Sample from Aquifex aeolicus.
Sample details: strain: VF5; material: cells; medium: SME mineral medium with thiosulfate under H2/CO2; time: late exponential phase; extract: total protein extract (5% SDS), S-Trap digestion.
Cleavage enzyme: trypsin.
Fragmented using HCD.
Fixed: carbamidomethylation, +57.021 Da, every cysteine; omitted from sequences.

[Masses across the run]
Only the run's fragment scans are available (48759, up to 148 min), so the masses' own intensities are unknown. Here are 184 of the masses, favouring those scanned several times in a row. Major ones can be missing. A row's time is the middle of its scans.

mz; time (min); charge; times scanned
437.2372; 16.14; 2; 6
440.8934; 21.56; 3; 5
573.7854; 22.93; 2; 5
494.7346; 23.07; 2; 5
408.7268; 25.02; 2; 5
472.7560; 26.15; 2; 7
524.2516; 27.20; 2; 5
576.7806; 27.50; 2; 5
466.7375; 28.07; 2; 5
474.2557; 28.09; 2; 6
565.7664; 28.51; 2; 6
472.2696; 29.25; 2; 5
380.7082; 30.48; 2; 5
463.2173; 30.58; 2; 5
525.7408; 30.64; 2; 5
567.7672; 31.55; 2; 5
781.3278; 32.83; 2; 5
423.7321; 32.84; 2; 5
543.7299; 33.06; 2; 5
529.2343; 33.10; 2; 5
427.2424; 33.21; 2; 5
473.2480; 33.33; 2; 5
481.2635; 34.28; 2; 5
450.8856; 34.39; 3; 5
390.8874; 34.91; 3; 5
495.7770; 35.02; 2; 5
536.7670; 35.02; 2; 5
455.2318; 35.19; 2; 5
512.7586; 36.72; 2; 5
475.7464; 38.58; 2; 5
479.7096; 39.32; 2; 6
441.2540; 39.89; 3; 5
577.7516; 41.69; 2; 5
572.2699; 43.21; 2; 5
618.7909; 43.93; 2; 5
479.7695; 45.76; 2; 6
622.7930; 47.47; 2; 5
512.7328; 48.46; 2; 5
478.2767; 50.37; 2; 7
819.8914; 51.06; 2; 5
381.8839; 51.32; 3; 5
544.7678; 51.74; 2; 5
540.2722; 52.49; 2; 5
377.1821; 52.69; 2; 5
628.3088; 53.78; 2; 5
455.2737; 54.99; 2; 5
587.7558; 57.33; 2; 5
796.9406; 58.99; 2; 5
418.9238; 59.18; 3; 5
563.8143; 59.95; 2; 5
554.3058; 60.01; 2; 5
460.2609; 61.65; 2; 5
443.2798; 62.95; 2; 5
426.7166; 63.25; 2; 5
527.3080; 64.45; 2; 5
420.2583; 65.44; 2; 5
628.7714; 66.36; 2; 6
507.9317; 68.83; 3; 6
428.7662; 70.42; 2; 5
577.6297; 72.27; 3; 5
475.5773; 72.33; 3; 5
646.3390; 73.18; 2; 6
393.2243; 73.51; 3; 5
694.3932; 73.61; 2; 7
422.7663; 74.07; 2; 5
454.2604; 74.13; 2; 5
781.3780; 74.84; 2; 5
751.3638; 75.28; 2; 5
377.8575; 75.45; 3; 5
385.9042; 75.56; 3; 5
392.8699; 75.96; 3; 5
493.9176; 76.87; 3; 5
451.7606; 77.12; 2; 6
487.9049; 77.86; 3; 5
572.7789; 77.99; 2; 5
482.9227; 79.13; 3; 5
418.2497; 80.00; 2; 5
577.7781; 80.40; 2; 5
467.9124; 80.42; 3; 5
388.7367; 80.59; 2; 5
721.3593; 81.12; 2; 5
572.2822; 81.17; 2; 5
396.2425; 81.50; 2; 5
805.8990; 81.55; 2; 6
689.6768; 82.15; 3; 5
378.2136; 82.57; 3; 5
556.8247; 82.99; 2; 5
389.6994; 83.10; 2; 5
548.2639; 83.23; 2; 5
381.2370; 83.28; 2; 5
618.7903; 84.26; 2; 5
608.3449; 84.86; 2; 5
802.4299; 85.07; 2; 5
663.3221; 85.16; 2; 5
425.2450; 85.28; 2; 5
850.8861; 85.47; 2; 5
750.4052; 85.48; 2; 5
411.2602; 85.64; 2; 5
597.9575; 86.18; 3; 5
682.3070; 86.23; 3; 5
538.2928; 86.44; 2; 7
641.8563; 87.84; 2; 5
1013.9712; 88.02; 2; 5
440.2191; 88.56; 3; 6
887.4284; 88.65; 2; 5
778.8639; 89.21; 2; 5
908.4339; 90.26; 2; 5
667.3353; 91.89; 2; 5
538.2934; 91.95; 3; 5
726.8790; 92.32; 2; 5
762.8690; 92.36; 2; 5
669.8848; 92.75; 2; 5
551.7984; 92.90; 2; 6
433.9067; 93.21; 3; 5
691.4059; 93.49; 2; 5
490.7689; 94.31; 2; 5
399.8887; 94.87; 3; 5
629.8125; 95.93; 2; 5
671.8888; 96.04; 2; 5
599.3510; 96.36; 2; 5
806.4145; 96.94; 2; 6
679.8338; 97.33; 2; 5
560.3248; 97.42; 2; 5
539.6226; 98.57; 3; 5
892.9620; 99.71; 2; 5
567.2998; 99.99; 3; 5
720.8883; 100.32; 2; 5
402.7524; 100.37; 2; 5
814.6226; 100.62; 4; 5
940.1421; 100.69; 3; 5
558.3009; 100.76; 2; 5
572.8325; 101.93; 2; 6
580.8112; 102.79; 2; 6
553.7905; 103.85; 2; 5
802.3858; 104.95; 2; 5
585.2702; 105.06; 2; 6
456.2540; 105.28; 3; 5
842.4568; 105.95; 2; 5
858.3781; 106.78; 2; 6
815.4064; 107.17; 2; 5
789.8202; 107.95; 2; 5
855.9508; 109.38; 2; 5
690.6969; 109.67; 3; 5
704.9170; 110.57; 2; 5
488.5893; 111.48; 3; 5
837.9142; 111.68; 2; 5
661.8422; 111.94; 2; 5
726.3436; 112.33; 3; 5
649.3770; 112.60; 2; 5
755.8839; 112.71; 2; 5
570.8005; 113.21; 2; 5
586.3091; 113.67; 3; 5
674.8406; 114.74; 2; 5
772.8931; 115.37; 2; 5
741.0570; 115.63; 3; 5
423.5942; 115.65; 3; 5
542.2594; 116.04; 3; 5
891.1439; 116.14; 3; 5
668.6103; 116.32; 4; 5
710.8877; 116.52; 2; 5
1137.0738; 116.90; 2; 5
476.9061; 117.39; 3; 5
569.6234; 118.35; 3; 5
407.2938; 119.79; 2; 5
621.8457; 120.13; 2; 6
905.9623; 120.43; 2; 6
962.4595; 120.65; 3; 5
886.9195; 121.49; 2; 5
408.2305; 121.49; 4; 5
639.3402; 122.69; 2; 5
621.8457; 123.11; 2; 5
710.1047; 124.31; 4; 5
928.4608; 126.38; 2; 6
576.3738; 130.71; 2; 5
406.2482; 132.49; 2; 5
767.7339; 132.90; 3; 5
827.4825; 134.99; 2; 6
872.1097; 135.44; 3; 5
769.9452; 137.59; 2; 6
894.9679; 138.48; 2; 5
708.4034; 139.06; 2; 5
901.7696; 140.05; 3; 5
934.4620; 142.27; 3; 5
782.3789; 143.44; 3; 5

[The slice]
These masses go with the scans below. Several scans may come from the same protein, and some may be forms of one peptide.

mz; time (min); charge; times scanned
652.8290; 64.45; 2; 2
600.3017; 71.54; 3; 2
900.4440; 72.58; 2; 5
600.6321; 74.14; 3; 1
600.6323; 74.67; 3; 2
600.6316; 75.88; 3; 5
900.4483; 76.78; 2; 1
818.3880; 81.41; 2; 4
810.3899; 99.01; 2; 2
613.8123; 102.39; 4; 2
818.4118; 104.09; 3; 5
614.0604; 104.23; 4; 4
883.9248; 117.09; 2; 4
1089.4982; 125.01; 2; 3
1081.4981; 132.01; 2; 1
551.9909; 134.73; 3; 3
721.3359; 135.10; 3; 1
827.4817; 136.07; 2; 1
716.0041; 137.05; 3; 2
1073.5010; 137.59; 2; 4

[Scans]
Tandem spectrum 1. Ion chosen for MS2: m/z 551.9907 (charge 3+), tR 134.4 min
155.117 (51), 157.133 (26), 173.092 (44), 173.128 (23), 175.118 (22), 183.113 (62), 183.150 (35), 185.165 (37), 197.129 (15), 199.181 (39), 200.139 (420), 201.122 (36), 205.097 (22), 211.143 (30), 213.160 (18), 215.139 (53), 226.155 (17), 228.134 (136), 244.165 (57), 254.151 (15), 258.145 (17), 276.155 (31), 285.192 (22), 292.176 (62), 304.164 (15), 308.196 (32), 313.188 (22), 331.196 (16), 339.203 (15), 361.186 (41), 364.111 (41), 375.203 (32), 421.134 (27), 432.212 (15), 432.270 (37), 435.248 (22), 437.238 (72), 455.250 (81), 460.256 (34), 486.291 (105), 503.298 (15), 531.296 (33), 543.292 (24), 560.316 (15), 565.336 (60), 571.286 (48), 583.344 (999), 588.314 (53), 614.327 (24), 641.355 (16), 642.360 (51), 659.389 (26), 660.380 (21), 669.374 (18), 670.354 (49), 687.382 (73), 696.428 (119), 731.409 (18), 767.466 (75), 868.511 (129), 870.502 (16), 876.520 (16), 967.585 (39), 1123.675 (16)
Identified fragments:
276.16,y2
486.29,y4
583.34,y5
292.18,y5²⁺
696.43,y6
767.47,y7
868.51,y8
967.59,y9
1123.68,y11
228.13,b2
375.20,b3
531.30,b5
588.31,b6
687.38,b7
258.15,y2-H2O
565.34,y5-H2O
571.29,b6-NH3
669.37,b7-H2O
670.35,b7-NH3
200.14,a2
503.30,a5
560.32,a6
659.39,a7
173.09,internal TA
173.13,internal VT-CO
183.11,internal VT-H2O
183.15,internal IP-CO
201.12,internal VT
205.10,internal FG
211.14,internal IP
304.16,internal FGV
308.20,internal IPP
313.19,internal GVGV
361.19,internal FGVG
437.24,internal PPIE
Candidates, best first:
  NIFGVGVVTAIPPIEK (firm)

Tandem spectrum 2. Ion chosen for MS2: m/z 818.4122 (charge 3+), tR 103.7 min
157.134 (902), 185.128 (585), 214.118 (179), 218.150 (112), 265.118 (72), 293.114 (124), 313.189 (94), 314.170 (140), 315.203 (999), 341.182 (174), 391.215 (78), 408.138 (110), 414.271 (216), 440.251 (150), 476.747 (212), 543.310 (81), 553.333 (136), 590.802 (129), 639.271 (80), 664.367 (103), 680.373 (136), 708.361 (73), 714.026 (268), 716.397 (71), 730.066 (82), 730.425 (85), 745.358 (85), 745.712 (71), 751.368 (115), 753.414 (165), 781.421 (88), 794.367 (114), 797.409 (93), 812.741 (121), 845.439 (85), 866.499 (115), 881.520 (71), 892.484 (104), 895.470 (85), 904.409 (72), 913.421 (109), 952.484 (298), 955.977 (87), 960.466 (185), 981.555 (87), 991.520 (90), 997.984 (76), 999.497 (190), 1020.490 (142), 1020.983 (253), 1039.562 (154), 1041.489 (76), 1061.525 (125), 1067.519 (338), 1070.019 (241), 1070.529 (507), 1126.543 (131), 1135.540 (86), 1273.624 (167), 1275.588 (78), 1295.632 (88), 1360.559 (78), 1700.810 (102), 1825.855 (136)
Identified fragments:
218.15,y2
315.20,y3
414.27,y4
543.31,y5
680.37,y6
781.42,y7
391.22,y7²⁺
895.47,y8
952.48,y9
476.75,y9²⁺
1067.52,y10
590.80,y11²⁺
1295.63,y12
794.37,y14²⁺
1700.81,y15
1070.53,y19²⁺
714.03,y19³⁺
185.13,b2
314.17,b3
753.41,b7
866.50,b8
1273.62,b11
751.37,b13²⁺
1020.49,b18²⁺
1070.02,b19²⁺
1061.53,y19-H2O²⁺
1126.54,y20-NH3²⁺
157.13,a2
812.74,precursor-NH3³⁺
265.12,internal YE-CO
293.11,internal YE
341.18,internal PDK
408.14,internal YED
440.25,internal PDKV
553.33,internal PDKVI
716.40,internal PDKVIY
1020.98,b18²⁺+i
Candidates, best first:
  AIEPDKVIYEDLN(deam)GNTHEVPAK (firm)

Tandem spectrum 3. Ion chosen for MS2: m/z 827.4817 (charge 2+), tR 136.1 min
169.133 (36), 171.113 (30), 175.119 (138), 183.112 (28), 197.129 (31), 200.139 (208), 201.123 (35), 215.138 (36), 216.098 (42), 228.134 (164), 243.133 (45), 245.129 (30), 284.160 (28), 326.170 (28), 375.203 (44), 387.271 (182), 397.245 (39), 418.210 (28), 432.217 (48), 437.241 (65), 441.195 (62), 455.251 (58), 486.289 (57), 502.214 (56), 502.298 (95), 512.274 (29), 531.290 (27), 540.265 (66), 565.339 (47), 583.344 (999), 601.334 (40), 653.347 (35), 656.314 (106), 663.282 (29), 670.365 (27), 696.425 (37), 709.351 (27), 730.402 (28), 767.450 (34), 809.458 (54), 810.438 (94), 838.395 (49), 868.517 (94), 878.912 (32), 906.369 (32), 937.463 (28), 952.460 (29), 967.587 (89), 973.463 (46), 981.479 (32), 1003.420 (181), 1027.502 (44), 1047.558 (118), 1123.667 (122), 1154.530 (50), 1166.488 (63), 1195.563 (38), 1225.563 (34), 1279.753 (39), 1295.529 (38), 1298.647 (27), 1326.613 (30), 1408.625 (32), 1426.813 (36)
The same neutral mass as scan 1, in a different charge state, but 2 min later. The peaks in common include scan 1's b3, b5, y4, y5, y6, y8, y9 and y11.
Identified fragments:
486.29,y4
583.34,y5
696.43,y6
868.52,y8
967.59,y9
1123.67,y11
1279.75,y13
1426.81,y14
228.13,b2
375.20,b3
432.22,b4
531.29,b5
565.34,y5-H2O
670.37,b7-NH3
200.14,a2
183.11,internal VT-H2O
201.12,internal VT
215.14,internal IE-CO
243.13,internal IE
437.24,internal PPIE
Candidates, best first:
  NIFGVGVVTAIPPIEK (firm)

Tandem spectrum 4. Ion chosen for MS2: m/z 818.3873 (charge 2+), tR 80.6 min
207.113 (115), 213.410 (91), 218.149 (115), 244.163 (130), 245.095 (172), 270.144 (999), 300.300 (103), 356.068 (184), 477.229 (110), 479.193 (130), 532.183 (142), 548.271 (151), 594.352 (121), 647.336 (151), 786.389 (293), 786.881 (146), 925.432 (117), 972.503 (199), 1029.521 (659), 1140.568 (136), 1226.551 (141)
Identified fragments:
477.23,y5
548.27,y6
647.34,y7
972.50,y10
1029.52,y11
245.10,b2
479.19,b4
786.39,precursor-CH4SO²⁺
Candidates, best first:
  M(ox)PSFQGPEVVASAGDK (good)

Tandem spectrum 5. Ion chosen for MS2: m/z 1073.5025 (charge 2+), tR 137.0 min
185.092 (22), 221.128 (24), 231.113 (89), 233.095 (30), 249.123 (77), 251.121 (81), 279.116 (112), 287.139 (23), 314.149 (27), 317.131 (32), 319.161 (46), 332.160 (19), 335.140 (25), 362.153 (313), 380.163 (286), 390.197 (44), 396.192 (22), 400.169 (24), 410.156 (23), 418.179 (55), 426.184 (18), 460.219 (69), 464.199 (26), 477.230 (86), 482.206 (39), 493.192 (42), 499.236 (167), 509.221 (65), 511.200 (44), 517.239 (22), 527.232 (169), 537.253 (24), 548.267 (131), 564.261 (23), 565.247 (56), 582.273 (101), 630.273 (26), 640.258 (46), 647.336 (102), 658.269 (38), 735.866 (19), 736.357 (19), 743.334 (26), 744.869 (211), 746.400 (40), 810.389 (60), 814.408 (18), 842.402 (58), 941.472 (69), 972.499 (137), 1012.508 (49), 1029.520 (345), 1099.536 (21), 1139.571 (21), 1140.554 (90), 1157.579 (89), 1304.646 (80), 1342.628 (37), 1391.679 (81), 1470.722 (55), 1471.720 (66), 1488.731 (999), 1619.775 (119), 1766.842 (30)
Compared with scan 4, this peptide measures about 510.23 Da heavier. Recurring here: scan 4's y5, y6, y7, y10 and y11.
Identified fragments:
319.16,y3
390.20,y4
477.23,y5
548.27,y6
647.34,y7
746.40,y8
972.50,y10
1029.52,y11
1157.58,y12
1304.65,y13
1391.68,y14
1488.73,y15
744.87,y15²⁺
1619.78,y16
810.39,y16²⁺
1766.84,y17
249.12,b2
380.16,b3
527.23,b4
658.27,b5
1139.57,y12-H2O
1140.55,y12-NH3
1470.72,y15-H2O
735.87,y15-H2O²⁺
736.36,y15-NH3²⁺
231.11,b2-H2O
362.15,b3-H2O
509.22,b4-H2O
640.26,b5-H2O
221.13,a2
499.24,a4
630.27,a5
185.09,internal PS
233.10,internal TM
251.12,internal MF-CO
279.12,internal MF
314.15,internal PSF-H2O
332.16,internal PSF
410.16,internal MFM
460.22,internal PSFQ
511.20,internal TMFM
517.24,internal PSFQG
1471.72,y15-H2O+i
Candidates, best first:
  FTMFMPSFQGPEVVASAGDK (firm)

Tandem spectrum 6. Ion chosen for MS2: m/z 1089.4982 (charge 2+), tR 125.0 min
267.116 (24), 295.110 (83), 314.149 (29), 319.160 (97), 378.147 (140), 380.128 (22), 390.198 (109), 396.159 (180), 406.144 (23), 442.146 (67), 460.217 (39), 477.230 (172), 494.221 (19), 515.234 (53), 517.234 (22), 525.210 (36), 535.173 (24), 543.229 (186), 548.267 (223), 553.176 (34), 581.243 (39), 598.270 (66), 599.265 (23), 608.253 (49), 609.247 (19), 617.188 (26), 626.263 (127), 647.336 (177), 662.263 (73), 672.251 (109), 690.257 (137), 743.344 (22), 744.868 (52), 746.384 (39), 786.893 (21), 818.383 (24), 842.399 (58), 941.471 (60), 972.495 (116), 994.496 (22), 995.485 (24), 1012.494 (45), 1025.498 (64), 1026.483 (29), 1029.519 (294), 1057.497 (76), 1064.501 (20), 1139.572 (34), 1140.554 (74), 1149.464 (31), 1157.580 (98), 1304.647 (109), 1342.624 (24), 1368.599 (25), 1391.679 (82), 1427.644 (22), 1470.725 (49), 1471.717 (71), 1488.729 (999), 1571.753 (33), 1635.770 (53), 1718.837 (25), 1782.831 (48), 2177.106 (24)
Relative to scan 5, the neutral mass is about 31.99 Da heavier. The peaks in common include scan 5's y7, y10, y11, y12, y13, y14, y15 and y15²⁺. Shifted by that mass: that scan's b5 to 690.26.
Identified fragments:
319.16,y3
390.20,y4
477.23,y5
548.27,y6
647.34,y7
972.50,y10
1029.52,y11
1157.58,y12
1304.65,y13
1391.68,y14
1488.73,y15
744.87,y15²⁺
1635.77,y16
818.38,y16²⁺
1782.83,y17
396.16,b3
543.23,b4
690.26,b5
1149.46,b9
1012.49,y11-NH3
1139.57,y12-H2O
1140.55,y12-NH3
1470.73,y15-H2O
1471.72,y15-NH3
1718.84,y17-CH4SO
378.15,b3-H2O
525.21,b4-H2O
626.26,b5-CH4SO
672.25,b5-H2O
1368.60,b12-CH4SO
515.23,a4
662.26,a5
1057.50,precursor-CH4SO²⁺
267.12,internal M(ox)F-CO
295.11,internal M(ox)F
442.15,internal M(ox)FM(ox)
460.22,internal PSFQ
Candidates, best first:
  FTM(ox)FM(ox)PSFQGPEVVASAGDK (firm)

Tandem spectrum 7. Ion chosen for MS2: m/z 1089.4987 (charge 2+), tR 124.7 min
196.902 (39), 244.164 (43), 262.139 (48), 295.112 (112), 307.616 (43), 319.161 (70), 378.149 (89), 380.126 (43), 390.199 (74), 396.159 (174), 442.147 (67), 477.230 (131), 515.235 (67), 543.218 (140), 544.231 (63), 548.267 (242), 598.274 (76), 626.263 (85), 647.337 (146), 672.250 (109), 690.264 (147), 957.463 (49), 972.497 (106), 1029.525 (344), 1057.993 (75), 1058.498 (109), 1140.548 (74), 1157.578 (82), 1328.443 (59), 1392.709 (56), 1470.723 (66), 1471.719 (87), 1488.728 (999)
Same precursor as scan 6 and at about the same time. Shared peaks include that scan's y4, y5, y6, y7, y10, y11, y12 and y15.
Identified fragments:
262.14,y2
319.16,y3
390.20,y4
477.23,y5
548.27,y6
647.34,y7
972.50,y10
1029.53,y11
1157.58,y12
1488.73,y15
396.16,b3
543.22,b4
690.26,b5
1140.55,y12-NH3
1470.72,y15-H2O
1471.72,y15-NH3
378.15,b3-H2O
626.26,b5-CH4SO
672.25,b5-H2O
515.24,a4
295.11,internal M(ox)F
442.15,internal M(ox)FM(ox)
Candidates, best first:
  FTM(ox)FM(ox)PSFQGPEVVASAGDK (firm)

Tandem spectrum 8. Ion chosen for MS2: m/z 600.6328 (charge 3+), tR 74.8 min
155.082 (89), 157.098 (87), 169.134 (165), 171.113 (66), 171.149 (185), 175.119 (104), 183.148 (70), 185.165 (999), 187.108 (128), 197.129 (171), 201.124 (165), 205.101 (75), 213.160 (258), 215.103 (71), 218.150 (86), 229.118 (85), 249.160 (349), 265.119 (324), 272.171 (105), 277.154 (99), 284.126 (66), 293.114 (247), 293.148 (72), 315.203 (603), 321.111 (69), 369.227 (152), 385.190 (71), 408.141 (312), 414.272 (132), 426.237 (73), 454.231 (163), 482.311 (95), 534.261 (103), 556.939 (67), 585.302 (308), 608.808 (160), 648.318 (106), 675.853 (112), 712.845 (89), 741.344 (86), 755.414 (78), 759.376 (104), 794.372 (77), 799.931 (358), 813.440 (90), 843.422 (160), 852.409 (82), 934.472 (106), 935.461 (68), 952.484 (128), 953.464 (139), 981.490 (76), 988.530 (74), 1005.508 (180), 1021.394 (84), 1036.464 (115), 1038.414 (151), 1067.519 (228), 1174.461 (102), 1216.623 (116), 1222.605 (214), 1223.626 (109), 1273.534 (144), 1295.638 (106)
Compared with scan 2, this peptide measures about 653.34 Da lighter. The peaks in common include scan 2's y2, y3, y4, y9, y10, y12 and y14²⁺. Moved by the same mass: that scan's b8 to 213.16 (b2 here).
Identified fragments:
218.15,y2
315.20,y3
414.27,y4
952.48,y9
1067.52,y10
534.26,y10²⁺
1295.64,y12
648.32,y12²⁺
712.85,y13²⁺
794.37,y14²⁺
213.16,b2
201.12,y2-NH3
934.47,y9-H2O
935.46,y9-NH3
185.17,a2
408.14,internal YED
Candidates, best first:
  VIYEDLN(deam)GNTHEVPAK (good)
  VIYEDLNGN(deam)THEVPAK (speculative)
The fragments leave the site open.

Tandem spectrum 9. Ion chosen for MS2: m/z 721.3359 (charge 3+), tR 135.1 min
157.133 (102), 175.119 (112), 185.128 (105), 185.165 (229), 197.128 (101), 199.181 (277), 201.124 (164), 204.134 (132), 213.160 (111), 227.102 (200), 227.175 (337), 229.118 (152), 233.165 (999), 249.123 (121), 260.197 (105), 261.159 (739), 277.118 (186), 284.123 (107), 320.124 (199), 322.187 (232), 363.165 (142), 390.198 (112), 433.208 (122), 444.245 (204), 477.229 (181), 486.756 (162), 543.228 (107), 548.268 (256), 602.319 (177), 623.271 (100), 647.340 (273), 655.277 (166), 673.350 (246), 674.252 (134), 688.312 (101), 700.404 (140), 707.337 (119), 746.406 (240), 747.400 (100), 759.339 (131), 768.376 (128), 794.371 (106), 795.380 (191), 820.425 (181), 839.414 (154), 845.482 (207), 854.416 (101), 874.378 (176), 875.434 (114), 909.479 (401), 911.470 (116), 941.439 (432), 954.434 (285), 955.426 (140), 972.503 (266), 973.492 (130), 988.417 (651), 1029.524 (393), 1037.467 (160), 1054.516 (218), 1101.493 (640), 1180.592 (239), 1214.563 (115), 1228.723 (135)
Against scan 6, this peptide measures about 16.00 Da lighter. Recurring here: that scan's b4, y4, y5, y6, y7, y10 and y11.
Identified fragments:
390.20,y4
477.23,y5
548.27,y6
647.34,y7
746.41,y8
875.43,y9
972.50,y10
486.76,y10²⁺
1029.52,y11
249.12,b2
543.23,b4
Candidates, best first:
  FTM(ox)FMPSFQGPEVVASAGDK (good)
  FTMFM(ox)PSFQGPEVVASAGDK (speculative)
The fragments leave the site open.

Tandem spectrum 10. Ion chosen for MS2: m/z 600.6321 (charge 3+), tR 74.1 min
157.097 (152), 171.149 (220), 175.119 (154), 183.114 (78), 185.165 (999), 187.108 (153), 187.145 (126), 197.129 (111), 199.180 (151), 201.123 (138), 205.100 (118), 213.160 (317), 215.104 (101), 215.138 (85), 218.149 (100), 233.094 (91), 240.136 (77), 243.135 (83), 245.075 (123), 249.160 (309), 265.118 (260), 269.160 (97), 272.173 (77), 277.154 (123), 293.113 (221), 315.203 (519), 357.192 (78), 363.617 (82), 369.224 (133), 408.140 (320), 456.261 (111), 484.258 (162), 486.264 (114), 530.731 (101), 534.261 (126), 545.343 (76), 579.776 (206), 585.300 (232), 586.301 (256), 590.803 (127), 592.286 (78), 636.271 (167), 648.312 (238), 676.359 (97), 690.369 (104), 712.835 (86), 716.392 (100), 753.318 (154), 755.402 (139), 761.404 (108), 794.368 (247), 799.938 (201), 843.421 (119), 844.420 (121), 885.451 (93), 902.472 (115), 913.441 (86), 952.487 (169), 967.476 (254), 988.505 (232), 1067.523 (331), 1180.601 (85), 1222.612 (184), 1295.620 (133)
The same precursor as scan 8. Shared peaks include scan 8's y3, y9, y10, y10²⁺, y12, y12²⁺, y13²⁺ and y14²⁺.
Identified fragments:
218.15,y2
315.20,y3
952.49,y9
1067.52,y10
534.26,y10²⁺
1180.60,y11
590.80,y11²⁺
1295.62,y12
648.31,y12²⁺
712.84,y13²⁺
794.37,y14²⁺
213.16,b2
201.12,y2-NH3
185.17,a2
408.14,internal YED
Candidates, best first:
  VIYEDLN(deam)GNTHEVPAK (firm)

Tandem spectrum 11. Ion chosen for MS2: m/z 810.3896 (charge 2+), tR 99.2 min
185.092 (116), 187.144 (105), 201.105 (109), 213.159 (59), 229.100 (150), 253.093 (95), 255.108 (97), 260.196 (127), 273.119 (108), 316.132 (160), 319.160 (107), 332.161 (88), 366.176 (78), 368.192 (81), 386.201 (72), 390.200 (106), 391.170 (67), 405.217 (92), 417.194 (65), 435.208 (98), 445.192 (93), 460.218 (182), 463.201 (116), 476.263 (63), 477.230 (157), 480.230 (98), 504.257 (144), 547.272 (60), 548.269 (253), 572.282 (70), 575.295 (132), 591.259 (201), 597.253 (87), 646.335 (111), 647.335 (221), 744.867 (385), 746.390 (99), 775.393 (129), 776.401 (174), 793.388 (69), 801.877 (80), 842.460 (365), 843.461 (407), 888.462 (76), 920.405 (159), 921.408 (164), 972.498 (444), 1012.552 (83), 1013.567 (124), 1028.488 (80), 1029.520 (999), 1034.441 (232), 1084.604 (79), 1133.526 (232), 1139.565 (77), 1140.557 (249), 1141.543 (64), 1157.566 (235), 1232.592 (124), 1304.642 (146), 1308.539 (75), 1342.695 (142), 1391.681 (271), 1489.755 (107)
Compared with scan 4, this peptide measures about 16.00 Da lighter. Recurring here: scan 4's y5, y6, y7, y10 and y11. Moved by the same mass: that scan's b2 to 229.10, b4 to 463.20.
Identified fragments:
319.16,y3
390.20,y4
477.23,y5
548.27,y6
647.34,y7
972.50,y10
1029.52,y11
1157.57,y12
1304.64,y13
1391.68,y14
744.87,y15²⁺
229.10,b2
316.13,b3
463.20,b4
591.26,b5
1139.57,y12-H2O
1140.56,y12-NH3
445.19,b4-H2O
201.11,a2
435.21,a4
801.88,precursor-NH3²⁺
185.09,internal PS
332.16,internal PSF
460.22,internal PSFQ
Candidates, best first:
  MPSFQGPEVVASAGDK (firm)

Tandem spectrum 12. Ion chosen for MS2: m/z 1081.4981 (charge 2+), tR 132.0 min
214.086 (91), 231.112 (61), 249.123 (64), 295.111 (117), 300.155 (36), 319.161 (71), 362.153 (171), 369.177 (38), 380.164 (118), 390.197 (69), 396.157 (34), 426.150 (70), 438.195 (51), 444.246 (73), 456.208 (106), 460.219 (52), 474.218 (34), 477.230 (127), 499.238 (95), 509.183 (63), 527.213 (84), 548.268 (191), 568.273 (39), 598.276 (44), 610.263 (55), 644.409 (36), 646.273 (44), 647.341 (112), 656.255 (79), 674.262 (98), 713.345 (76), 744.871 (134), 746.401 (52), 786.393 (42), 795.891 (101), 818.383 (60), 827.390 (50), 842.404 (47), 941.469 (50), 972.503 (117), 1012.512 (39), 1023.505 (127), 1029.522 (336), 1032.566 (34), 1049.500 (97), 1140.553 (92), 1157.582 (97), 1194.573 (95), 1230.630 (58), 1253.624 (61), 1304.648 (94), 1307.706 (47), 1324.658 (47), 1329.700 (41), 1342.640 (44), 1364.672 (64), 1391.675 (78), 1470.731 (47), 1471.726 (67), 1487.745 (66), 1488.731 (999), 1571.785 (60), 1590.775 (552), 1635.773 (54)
The same neutral mass as scan 9, at another charge, but 3 min earlier. A modification may sit on another residue here, which would move the fragments between the two sites. The peaks in common include that scan's b2, y4, y5, y6, y7, y8, y10 and y11.
Identified fragments:
319.16,y3
390.20,y4
477.23,y5
548.27,y6
647.34,y7
746.40,y8
972.50,y10
1029.52,y11
1157.58,y12
1304.65,y13
1391.68,y14
1488.73,y15
744.87,y15²⁺
1635.77,y16
818.38,y16²⁺
249.12,b2
380.16,b3
674.26,b5
1140.55,y12-NH3
1470.73,y15-H2O
1471.73,y15-NH3
786.39,y16-CH4SO²⁺
231.11,b2-H2O
362.15,b3-H2O
656.26,b5-H2O
646.27,a5
1049.50,precursor-CH4SO²⁺
295.11,internal FM(ox)
426.15,internal MFM(ox)
460.22,internal PSFQ
Candidates, best first:
  FTMFM(ox)PSFQGPEVVASAGDK (firm)
Likely also present: EAVSSVPEGLGNPVNPFMYR/2 at m/z 1082.03, with b3 300.16, b5 474.22, y5 713.35, y6 827.39, y8 1023.51, y10 1194.57, y12 1364.67, y14 1590.78

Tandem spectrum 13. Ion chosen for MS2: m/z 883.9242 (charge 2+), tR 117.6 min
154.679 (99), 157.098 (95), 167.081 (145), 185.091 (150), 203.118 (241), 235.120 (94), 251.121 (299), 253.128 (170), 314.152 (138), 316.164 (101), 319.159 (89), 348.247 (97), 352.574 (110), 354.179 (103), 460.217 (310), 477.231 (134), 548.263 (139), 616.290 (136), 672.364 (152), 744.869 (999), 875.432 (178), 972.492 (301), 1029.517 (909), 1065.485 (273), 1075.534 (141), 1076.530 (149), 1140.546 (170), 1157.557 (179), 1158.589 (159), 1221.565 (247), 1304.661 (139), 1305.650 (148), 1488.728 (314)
Compared with scan 11, the neutral mass is about 147.07 Da heavier. The peaks in common include scan 11's y3, y5, y6, y10, y11, y12, y13 and y15²⁺.
Identified fragments:
319.16,y3
477.23,y5
548.26,y6
875.43,y9
972.49,y10
1029.52,y11
1157.56,y12
1304.66,y13
1488.73,y15
744.87,y15²⁺
1140.55,y12-NH3
251.12,a2
157.10,internal PS-CO
167.08,internal PS-H2O
185.09,internal PS
460.22,internal PSFQ
Candidates, best first:
  FMPSFQGPEVVASAGDK (firm)

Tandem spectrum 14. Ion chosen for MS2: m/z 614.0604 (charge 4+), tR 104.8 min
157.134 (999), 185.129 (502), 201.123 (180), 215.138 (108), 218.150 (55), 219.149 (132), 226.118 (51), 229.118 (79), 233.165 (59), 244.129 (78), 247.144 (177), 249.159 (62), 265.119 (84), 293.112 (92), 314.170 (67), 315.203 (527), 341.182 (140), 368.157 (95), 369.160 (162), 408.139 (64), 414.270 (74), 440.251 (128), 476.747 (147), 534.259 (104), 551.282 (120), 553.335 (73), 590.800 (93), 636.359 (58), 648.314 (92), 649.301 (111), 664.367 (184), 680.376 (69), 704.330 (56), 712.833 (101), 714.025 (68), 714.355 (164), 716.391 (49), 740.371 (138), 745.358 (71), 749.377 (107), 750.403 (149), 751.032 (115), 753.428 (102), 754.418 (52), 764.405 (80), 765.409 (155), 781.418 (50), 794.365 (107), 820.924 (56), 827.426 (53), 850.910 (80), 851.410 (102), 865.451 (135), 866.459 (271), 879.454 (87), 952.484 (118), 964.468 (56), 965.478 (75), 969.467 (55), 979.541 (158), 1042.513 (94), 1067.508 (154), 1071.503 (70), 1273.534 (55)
Same neutral mass as scan 2, at another charge. The peaks in common include scan 2's y6, y7, y9, y9²⁺, y10, y11²⁺, y14²⁺ and y19³⁺.
Identified fragments:
218.15,y2
315.20,y3
414.27,y4
680.38,y6
781.42,y7
952.48,y9
476.75,y9²⁺
1067.51,y10
534.26,y10²⁺
590.80,y11²⁺
648.31,y12²⁺
712.83,y13²⁺
794.37,y14²⁺
850.91,y15²⁺
714.03,y19³⁺
185.13,b2
314.17,b3
201.12,y2-NH3
764.41,y7-NH3
704.33,y13-NH3²⁺
157.13,a2
229.12,internal DL
244.13,internal DK
265.12,internal YE-CO
293.11,internal YE
341.18,internal PDK
368.16,internal THE
408.14,internal YED
440.25,internal PDKV
553.34,internal PDKVI
714.36,y19³⁺+i
851.41,y15²⁺+i
Candidates, best first:
  AIEPDKVIYEDLN(deam)GNTHEVPAK (firm)

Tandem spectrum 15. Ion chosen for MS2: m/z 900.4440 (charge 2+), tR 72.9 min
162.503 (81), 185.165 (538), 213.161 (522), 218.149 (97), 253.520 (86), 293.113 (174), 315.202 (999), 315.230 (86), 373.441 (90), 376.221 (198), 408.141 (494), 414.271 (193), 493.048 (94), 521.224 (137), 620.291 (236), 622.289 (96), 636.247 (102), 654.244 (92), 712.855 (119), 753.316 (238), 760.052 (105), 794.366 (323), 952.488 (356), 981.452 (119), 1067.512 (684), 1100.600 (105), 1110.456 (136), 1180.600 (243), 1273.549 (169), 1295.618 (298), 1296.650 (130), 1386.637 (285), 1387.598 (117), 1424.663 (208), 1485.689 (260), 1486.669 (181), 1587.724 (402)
Same neutral mass as scan 10, in a different charge state. The peaks in common include scan 10's b2, y2, y3, y9, y10, y11, y12 and y14²⁺.
Identified fragments:
218.15,y2
315.20,y3
414.27,y4
952.49,y9
1067.51,y10
1180.60,y11
1295.62,y12
1424.66,y13
1587.72,y14
794.37,y14²⁺
213.16,b2
376.22,b3
620.29,b5
1485.69,b13
185.17,a2
293.11,internal YE
408.14,internal YED
521.22,internal IYED
Candidates, best first:
  VIYEDLN(deam)GNTHEVPAK (firm)

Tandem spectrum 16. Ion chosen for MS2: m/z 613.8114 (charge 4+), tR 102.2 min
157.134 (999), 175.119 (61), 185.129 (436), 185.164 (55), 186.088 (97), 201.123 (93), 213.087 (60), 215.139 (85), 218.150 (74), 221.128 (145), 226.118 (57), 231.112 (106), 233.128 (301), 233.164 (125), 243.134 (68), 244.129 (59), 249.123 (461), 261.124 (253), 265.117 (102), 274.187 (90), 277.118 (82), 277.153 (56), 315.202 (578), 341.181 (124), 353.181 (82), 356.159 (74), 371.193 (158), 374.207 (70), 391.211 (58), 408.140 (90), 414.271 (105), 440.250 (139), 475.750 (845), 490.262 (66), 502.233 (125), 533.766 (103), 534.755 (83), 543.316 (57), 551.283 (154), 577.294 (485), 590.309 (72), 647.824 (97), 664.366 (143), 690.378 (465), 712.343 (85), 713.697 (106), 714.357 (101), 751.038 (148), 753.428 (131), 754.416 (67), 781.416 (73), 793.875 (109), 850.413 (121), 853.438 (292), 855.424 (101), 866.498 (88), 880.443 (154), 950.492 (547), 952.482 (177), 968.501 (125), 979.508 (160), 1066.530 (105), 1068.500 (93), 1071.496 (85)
Compared with scan 14, the neutral mass is about 1.00 Da lighter. The peaks in common include that scan's b2, y2, y3, y4, y7 and y9. Moved by the same mass, divided by the ion's charge: scan 14's y10 to 1066.53, y10²⁺ to 533.77, y11²⁺ to 590.31, y12²⁺ to 647.82, y13²⁺ to 712.34.
Identified fragments:
218.15,y2
315.20,y3
414.27,y4
543.32,y5
781.42,y7
391.21,y7²⁺
952.48,y9
1066.53,y10
533.77,y10²⁺
590.31,y11²⁺
647.82,y12²⁺
712.34,y13²⁺
793.88,y14²⁺
850.41,y15²⁺
713.70,y19³⁺
185.13,b2
866.50,b8
201.12,y2-NH3
157.13,a2
341.18,internal PDK
408.14,internal YED
440.25,internal PDKV
Candidates, best first:
  AIEPDKVIYEDLNGNTHEVPAK (firm)

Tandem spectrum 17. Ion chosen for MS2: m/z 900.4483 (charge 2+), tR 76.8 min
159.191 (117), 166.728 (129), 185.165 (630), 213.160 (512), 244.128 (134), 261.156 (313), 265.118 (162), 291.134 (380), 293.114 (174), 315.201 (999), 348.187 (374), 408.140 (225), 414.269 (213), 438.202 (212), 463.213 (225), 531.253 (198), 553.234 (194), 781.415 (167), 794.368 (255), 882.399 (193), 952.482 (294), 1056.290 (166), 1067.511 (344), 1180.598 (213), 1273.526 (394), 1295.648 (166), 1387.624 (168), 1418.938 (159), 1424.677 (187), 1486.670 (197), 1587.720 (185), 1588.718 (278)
The same neutral mass as scan 8, in a different charge state, but 2 min later. The peaks in common include that scan's b2, y3, y4, y9, y10 and y14²⁺.
Identified fragments:
315.20,y3
414.27,y4
781.42,y7
952.48,y9
1067.51,y10
1180.60,y11
1424.68,y13
1587.72,y14
794.37,y14²⁺
213.16,b2
185.17,a2
265.12,internal YE-CO
293.11,internal YE
408.14,internal YED
1588.72,y14+i
Candidates, best first:
  VIYEDLN(deam)GNTHEVPAK (firm)

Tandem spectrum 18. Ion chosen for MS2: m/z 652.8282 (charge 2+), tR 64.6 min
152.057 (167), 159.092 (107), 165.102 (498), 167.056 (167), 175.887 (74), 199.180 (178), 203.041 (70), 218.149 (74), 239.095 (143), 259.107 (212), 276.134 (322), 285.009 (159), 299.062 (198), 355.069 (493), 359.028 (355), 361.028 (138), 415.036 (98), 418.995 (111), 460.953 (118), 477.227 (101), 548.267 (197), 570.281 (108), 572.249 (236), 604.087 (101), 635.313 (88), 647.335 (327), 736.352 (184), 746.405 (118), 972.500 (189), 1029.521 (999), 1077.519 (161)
Against scan 11, the neutral mass is about 315.12 Da lighter. Recurring here: that scan's y5, y6, y7, y10 and y11. Shifted by that mass: scan 11's b5 to 276.13 (b2 here).
Identified fragments:
477.23,y5
548.27,y6
647.34,y7
746.41,y8
972.50,y10
1029.52,y11
276.13,b2
259.11,b2-NH3
Candidates, best first:
  FQGPEVVASAGDK (firm)

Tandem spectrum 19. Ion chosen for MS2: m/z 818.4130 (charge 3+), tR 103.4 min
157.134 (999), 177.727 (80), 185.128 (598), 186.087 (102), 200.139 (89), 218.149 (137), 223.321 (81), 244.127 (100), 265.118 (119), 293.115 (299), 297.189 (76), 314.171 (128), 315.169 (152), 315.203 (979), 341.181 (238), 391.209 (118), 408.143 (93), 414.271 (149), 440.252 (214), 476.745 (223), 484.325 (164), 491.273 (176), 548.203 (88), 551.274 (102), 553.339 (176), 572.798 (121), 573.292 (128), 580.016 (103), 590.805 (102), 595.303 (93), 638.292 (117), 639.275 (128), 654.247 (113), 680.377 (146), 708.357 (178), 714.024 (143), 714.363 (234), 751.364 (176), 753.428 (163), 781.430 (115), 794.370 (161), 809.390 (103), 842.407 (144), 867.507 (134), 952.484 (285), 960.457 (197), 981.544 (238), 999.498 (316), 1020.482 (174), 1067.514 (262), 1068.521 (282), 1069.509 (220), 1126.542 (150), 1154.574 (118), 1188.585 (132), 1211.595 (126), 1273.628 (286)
The same precursor as scan 2 and at about the same time. Shared peaks include that scan's y7, y7²⁺, y9, y9²⁺, y10, y11²⁺, y14²⁺ and y19³⁺.
Identified fragments:
218.15,y2
315.20,y3
414.27,y4
680.38,y6
781.43,y7
391.21,y7²⁺
952.48,y9
476.75,y9²⁺
1067.51,y10
590.81,y11²⁺
794.37,y14²⁺
714.02,y19³⁺
185.13,b2
314.17,b3
1273.63,b11
751.36,b13²⁺
1020.48,b18²⁺
200.14,y2-H2O
842.41,y15-NH3²⁺
1126.54,y20-NH3²⁺
157.13,a2
244.13,internal DK
265.12,internal YE-CO
293.12,internal YE
341.18,internal PDK
408.14,internal YED
440.25,internal PDKV
714.36,y19³⁺+i
1068.52,y10+i
Candidates, best first:
  AIEPDKVIYEDLN(deam)GNTHEVPAK (firm)

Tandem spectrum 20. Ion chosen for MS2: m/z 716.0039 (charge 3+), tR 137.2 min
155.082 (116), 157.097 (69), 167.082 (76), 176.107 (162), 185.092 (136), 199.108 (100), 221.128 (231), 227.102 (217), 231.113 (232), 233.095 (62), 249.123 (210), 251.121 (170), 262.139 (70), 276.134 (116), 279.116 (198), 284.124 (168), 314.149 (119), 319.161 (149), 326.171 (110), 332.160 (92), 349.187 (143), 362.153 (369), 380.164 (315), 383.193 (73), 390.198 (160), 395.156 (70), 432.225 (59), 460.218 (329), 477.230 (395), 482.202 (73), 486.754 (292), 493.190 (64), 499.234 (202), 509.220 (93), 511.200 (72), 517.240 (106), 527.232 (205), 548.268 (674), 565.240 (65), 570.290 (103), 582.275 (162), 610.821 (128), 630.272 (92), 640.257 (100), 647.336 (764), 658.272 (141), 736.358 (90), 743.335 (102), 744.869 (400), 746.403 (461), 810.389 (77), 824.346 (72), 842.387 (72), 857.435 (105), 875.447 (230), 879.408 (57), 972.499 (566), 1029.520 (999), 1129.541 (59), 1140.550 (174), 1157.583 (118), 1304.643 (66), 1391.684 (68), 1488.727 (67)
Same neutral mass as scan 5, at another charge and at about the same time. Shared peaks include that scan's y10, y11, y12, y13, y14, y15, y15²⁺ and y16²⁺.
Identified fragments:
262.14,y2
319.16,y3
390.20,y4
477.23,y5
548.27,y6
647.34,y7
746.40,y8
875.45,y9
972.50,y10
486.75,y10²⁺
1029.52,y11
1157.58,y12
1304.64,y13
1391.68,y14
1488.73,y15
744.87,y15²⁺
810.39,y16²⁺
249.12,b2
380.16,b3
527.23,b4
658.27,b5
857.44,y9-H2O
1140.55,y12-NH3
570.29,y12-H2O²⁺
736.36,y15-NH3²⁺
231.11,b2-H2O
362.15,b3-H2O
509.22,b4-H2O
640.26,b5-H2O
824.35,b7-H2O
221.13,a2
499.23,a4
155.08,internal GP
157.10,internal PS-CO
167.08,internal PS-H2O
185.09,internal PS
199.11,internal PE-CO
227.10,internal PE
233.10,internal TM
251.12,internal MF-CO
276.13,internal FQ
279.12,internal MF
284.12,internal GPE
314.15,internal PSF-H2O
326.17,internal PEV
332.16,internal PSF
383.19,internal GPEV
460.22,internal PSFQ
517.24,internal PSFQG
Candidates, best first:
  FTMFMPSFQGPEVVASAGDK (firm)

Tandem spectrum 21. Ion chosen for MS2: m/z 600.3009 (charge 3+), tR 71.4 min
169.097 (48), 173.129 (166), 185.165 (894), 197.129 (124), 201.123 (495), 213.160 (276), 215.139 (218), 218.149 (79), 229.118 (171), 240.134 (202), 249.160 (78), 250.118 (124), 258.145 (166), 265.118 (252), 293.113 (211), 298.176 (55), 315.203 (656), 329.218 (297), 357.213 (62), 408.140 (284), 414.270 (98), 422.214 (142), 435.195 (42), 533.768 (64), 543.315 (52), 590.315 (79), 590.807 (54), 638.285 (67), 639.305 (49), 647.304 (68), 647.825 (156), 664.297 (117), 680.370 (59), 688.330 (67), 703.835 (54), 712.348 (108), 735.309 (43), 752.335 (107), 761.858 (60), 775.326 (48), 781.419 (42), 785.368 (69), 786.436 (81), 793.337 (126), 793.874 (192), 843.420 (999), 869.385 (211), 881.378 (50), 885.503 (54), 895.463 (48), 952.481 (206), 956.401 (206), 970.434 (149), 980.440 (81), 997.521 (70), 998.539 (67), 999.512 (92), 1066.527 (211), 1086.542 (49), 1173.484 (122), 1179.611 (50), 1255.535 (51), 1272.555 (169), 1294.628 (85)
Compared with scan 15, the neutral mass is about 0.99 Da lighter. Recurring here: that scan's b2, y2, y3, y4 and y9. Moved by the same mass, divided by the ion's charge: that scan's y10 to 1066.53, y11 to 1179.61, y12 to 1294.63, y14²⁺ to 793.87.
Identified fragments:
218.15,y2
315.20,y3
414.27,y4
543.32,y5
680.37,y6
781.42,y7
895.46,y8
952.48,y9
1066.53,y10
533.77,y10²⁺
1179.61,y11
590.32,y11²⁺
1294.63,y12
647.83,y12²⁺
712.35,y13²⁺
793.87,y14²⁺
213.16,b2
201.12,y2-NH3
298.18,y3-NH3
639.31,y12-NH3²⁺
703.84,y13-NH3²⁺
785.37,y14-NH3²⁺
185.17,a2
169.10,internal PA
197.13,internal VP
229.12,internal DL
265.12,internal YE-CO
293.11,internal YE
408.14,internal YED
Candidates, best first:
  VIYEDLNGNTHEVPAK (firm)

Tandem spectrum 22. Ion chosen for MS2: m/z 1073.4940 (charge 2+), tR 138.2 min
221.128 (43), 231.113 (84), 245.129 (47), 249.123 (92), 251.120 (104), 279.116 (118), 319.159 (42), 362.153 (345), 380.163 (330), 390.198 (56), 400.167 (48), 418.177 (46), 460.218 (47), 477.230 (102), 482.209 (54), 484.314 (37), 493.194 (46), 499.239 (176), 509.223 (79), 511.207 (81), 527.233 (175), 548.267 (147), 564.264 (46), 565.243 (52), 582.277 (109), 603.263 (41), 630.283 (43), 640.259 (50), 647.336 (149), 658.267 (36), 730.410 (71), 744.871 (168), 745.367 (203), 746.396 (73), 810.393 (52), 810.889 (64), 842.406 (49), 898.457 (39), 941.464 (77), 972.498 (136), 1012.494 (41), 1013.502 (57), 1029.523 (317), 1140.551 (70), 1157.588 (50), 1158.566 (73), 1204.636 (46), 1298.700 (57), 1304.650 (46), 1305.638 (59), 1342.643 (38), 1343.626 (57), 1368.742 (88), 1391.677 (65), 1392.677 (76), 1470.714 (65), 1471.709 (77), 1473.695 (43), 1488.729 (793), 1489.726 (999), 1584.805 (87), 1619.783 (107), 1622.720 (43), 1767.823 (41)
Same neutral mass as scan 20, at another charge. Shared peaks include that scan's y10, y11, y12, y13, y14, y15, y15²⁺ and y16²⁺.
Identified fragments:
319.16,y3
390.20,y4
477.23,y5
548.27,y6
647.34,y7
746.40,y8
972.50,y10
1029.52,y11
1157.59,y12
1304.65,y13
1391.68,y14
1488.73,y15
744.87,y15²⁺
1619.78,y16
810.39,y16²⁺
249.12,b2
380.16,b3
527.23,b4
658.27,b5
1012.49,y11-NH3
1140.55,y12-NH3
1470.71,y15-H2O
1471.71,y15-NH3
231.11,b2-H2O
362.15,b3-H2O
509.22,b4-H2O
640.26,b5-H2O
221.13,a2
499.24,a4
251.12,internal MF-CO
279.12,internal MF
460.22,internal PSFQ
511.21,internal TMFM
745.37,y15²⁺+i
810.89,y16²⁺+i
1392.68,y14+i
1489.73,y15+i
Candidates, best first:
  FTMFMPSFQGPEVVASAGDK (good)

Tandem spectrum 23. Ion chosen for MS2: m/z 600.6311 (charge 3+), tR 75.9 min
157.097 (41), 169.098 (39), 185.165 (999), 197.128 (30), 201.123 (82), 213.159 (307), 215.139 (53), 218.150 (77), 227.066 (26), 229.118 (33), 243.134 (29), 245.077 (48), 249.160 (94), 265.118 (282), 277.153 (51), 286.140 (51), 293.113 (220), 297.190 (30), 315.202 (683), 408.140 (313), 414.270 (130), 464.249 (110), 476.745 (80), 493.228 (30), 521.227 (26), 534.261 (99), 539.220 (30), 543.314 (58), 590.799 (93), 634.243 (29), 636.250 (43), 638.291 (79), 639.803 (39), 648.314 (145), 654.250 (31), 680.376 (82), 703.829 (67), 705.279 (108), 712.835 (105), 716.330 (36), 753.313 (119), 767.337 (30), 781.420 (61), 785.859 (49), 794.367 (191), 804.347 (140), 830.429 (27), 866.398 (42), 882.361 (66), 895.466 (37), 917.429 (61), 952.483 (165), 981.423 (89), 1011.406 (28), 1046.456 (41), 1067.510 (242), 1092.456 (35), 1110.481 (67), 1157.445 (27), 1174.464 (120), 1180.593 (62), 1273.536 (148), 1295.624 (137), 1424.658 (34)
Same neutral mass as scan 15, in a different charge state, but 3 min later. Recurring here: that scan's y3, y4, y9, y10, y11, y12, y13 and y14²⁺.
Identified fragments:
218.15,y2
315.20,y3
414.27,y4
543.31,y5
680.38,y6
781.42,y7
895.47,y8
952.48,y9
476.75,y9²⁺
1067.51,y10
534.26,y10²⁺
1180.59,y11
590.80,y11²⁺
1295.62,y12
648.31,y12²⁺
1424.66,y13
712.84,y13²⁺
794.37,y14²⁺
213.16,b2
201.12,y2-NH3
297.19,y3-H2O
639.80,y12-NH3²⁺
703.83,y13-H2O²⁺
785.86,y14-NH3²⁺
185.17,a2
169.10,internal PA
197.13,internal VP
227.07,internal ED-H2O
229.12,internal DL
245.08,internal ED
249.16,internal IY-CO
265.12,internal YE-CO
277.15,internal IY
286.14,internal LN(deam)G
293.11,internal YE
408.14,internal YED
521.23,internal IYED
Candidates, best first:
  VIYEDLN(deam)GNTHEVPAK (firm)

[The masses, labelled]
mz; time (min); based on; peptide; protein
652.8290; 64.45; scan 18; FQGPEVVASAGDK; sqr
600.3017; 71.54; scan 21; VIYEDLNGNTHEVPAK; sqr
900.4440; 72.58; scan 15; VIYEDLN(deam)GNTHEVPAK; sqr
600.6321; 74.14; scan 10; VIYEDLN(deam)GNTHEVPAK; sqr
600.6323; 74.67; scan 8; VIYEDLN(deam)GNTHEVPAK (site uncertain); sqr
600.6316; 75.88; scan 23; VIYEDLN(deam)GNTHEVPAK; sqr
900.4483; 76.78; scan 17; VIYEDLN(deam)GNTHEVPAK; sqr
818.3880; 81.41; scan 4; M(ox)PSFQGPEVVASAGDK; sqr
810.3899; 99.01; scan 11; MPSFQGPEVVASAGDK; sqr
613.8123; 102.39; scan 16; AIEPDKVIYEDLNGNTHEVPAK; sqr
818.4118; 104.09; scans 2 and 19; AIEPDKVIYEDLN(deam)GNTHEVPAK; sqr
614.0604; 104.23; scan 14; AIEPDKVIYEDLN(deam)GNTHEVPAK; sqr
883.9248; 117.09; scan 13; FMPSFQGPEVVASAGDK; sqr
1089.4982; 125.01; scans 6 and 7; FTM(ox)FM(ox)PSFQGPEVVASAGDK; sqr
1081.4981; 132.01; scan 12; FTMFM(ox)PSFQGPEVVASAGDK; sqr
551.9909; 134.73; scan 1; NIFGVGVVTAIPPIEK; sqr
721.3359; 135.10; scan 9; FTM(ox)FMPSFQGPEVVASAGDK (site uncertain); sqr
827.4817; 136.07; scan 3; NIFGVGVVTAIPPIEK; sqr
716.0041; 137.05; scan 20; FTMFMPSFQGPEVVASAGDK; sqr
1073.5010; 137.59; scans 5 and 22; FTMFMPSFQGPEVVASAGDK; sqr

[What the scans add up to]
- Scans 1, 2, 3, 4, 5, 6, 7, 8, 9, 10, 11, 12, 13, 14, 15, 16, 17, 18, 19, 20, 21, 22 and 23: 7 peptides of Sulfide-quinone reductase (sqr, O67931). These scans cover residues 225-266 and 288-303 of its 430 residues.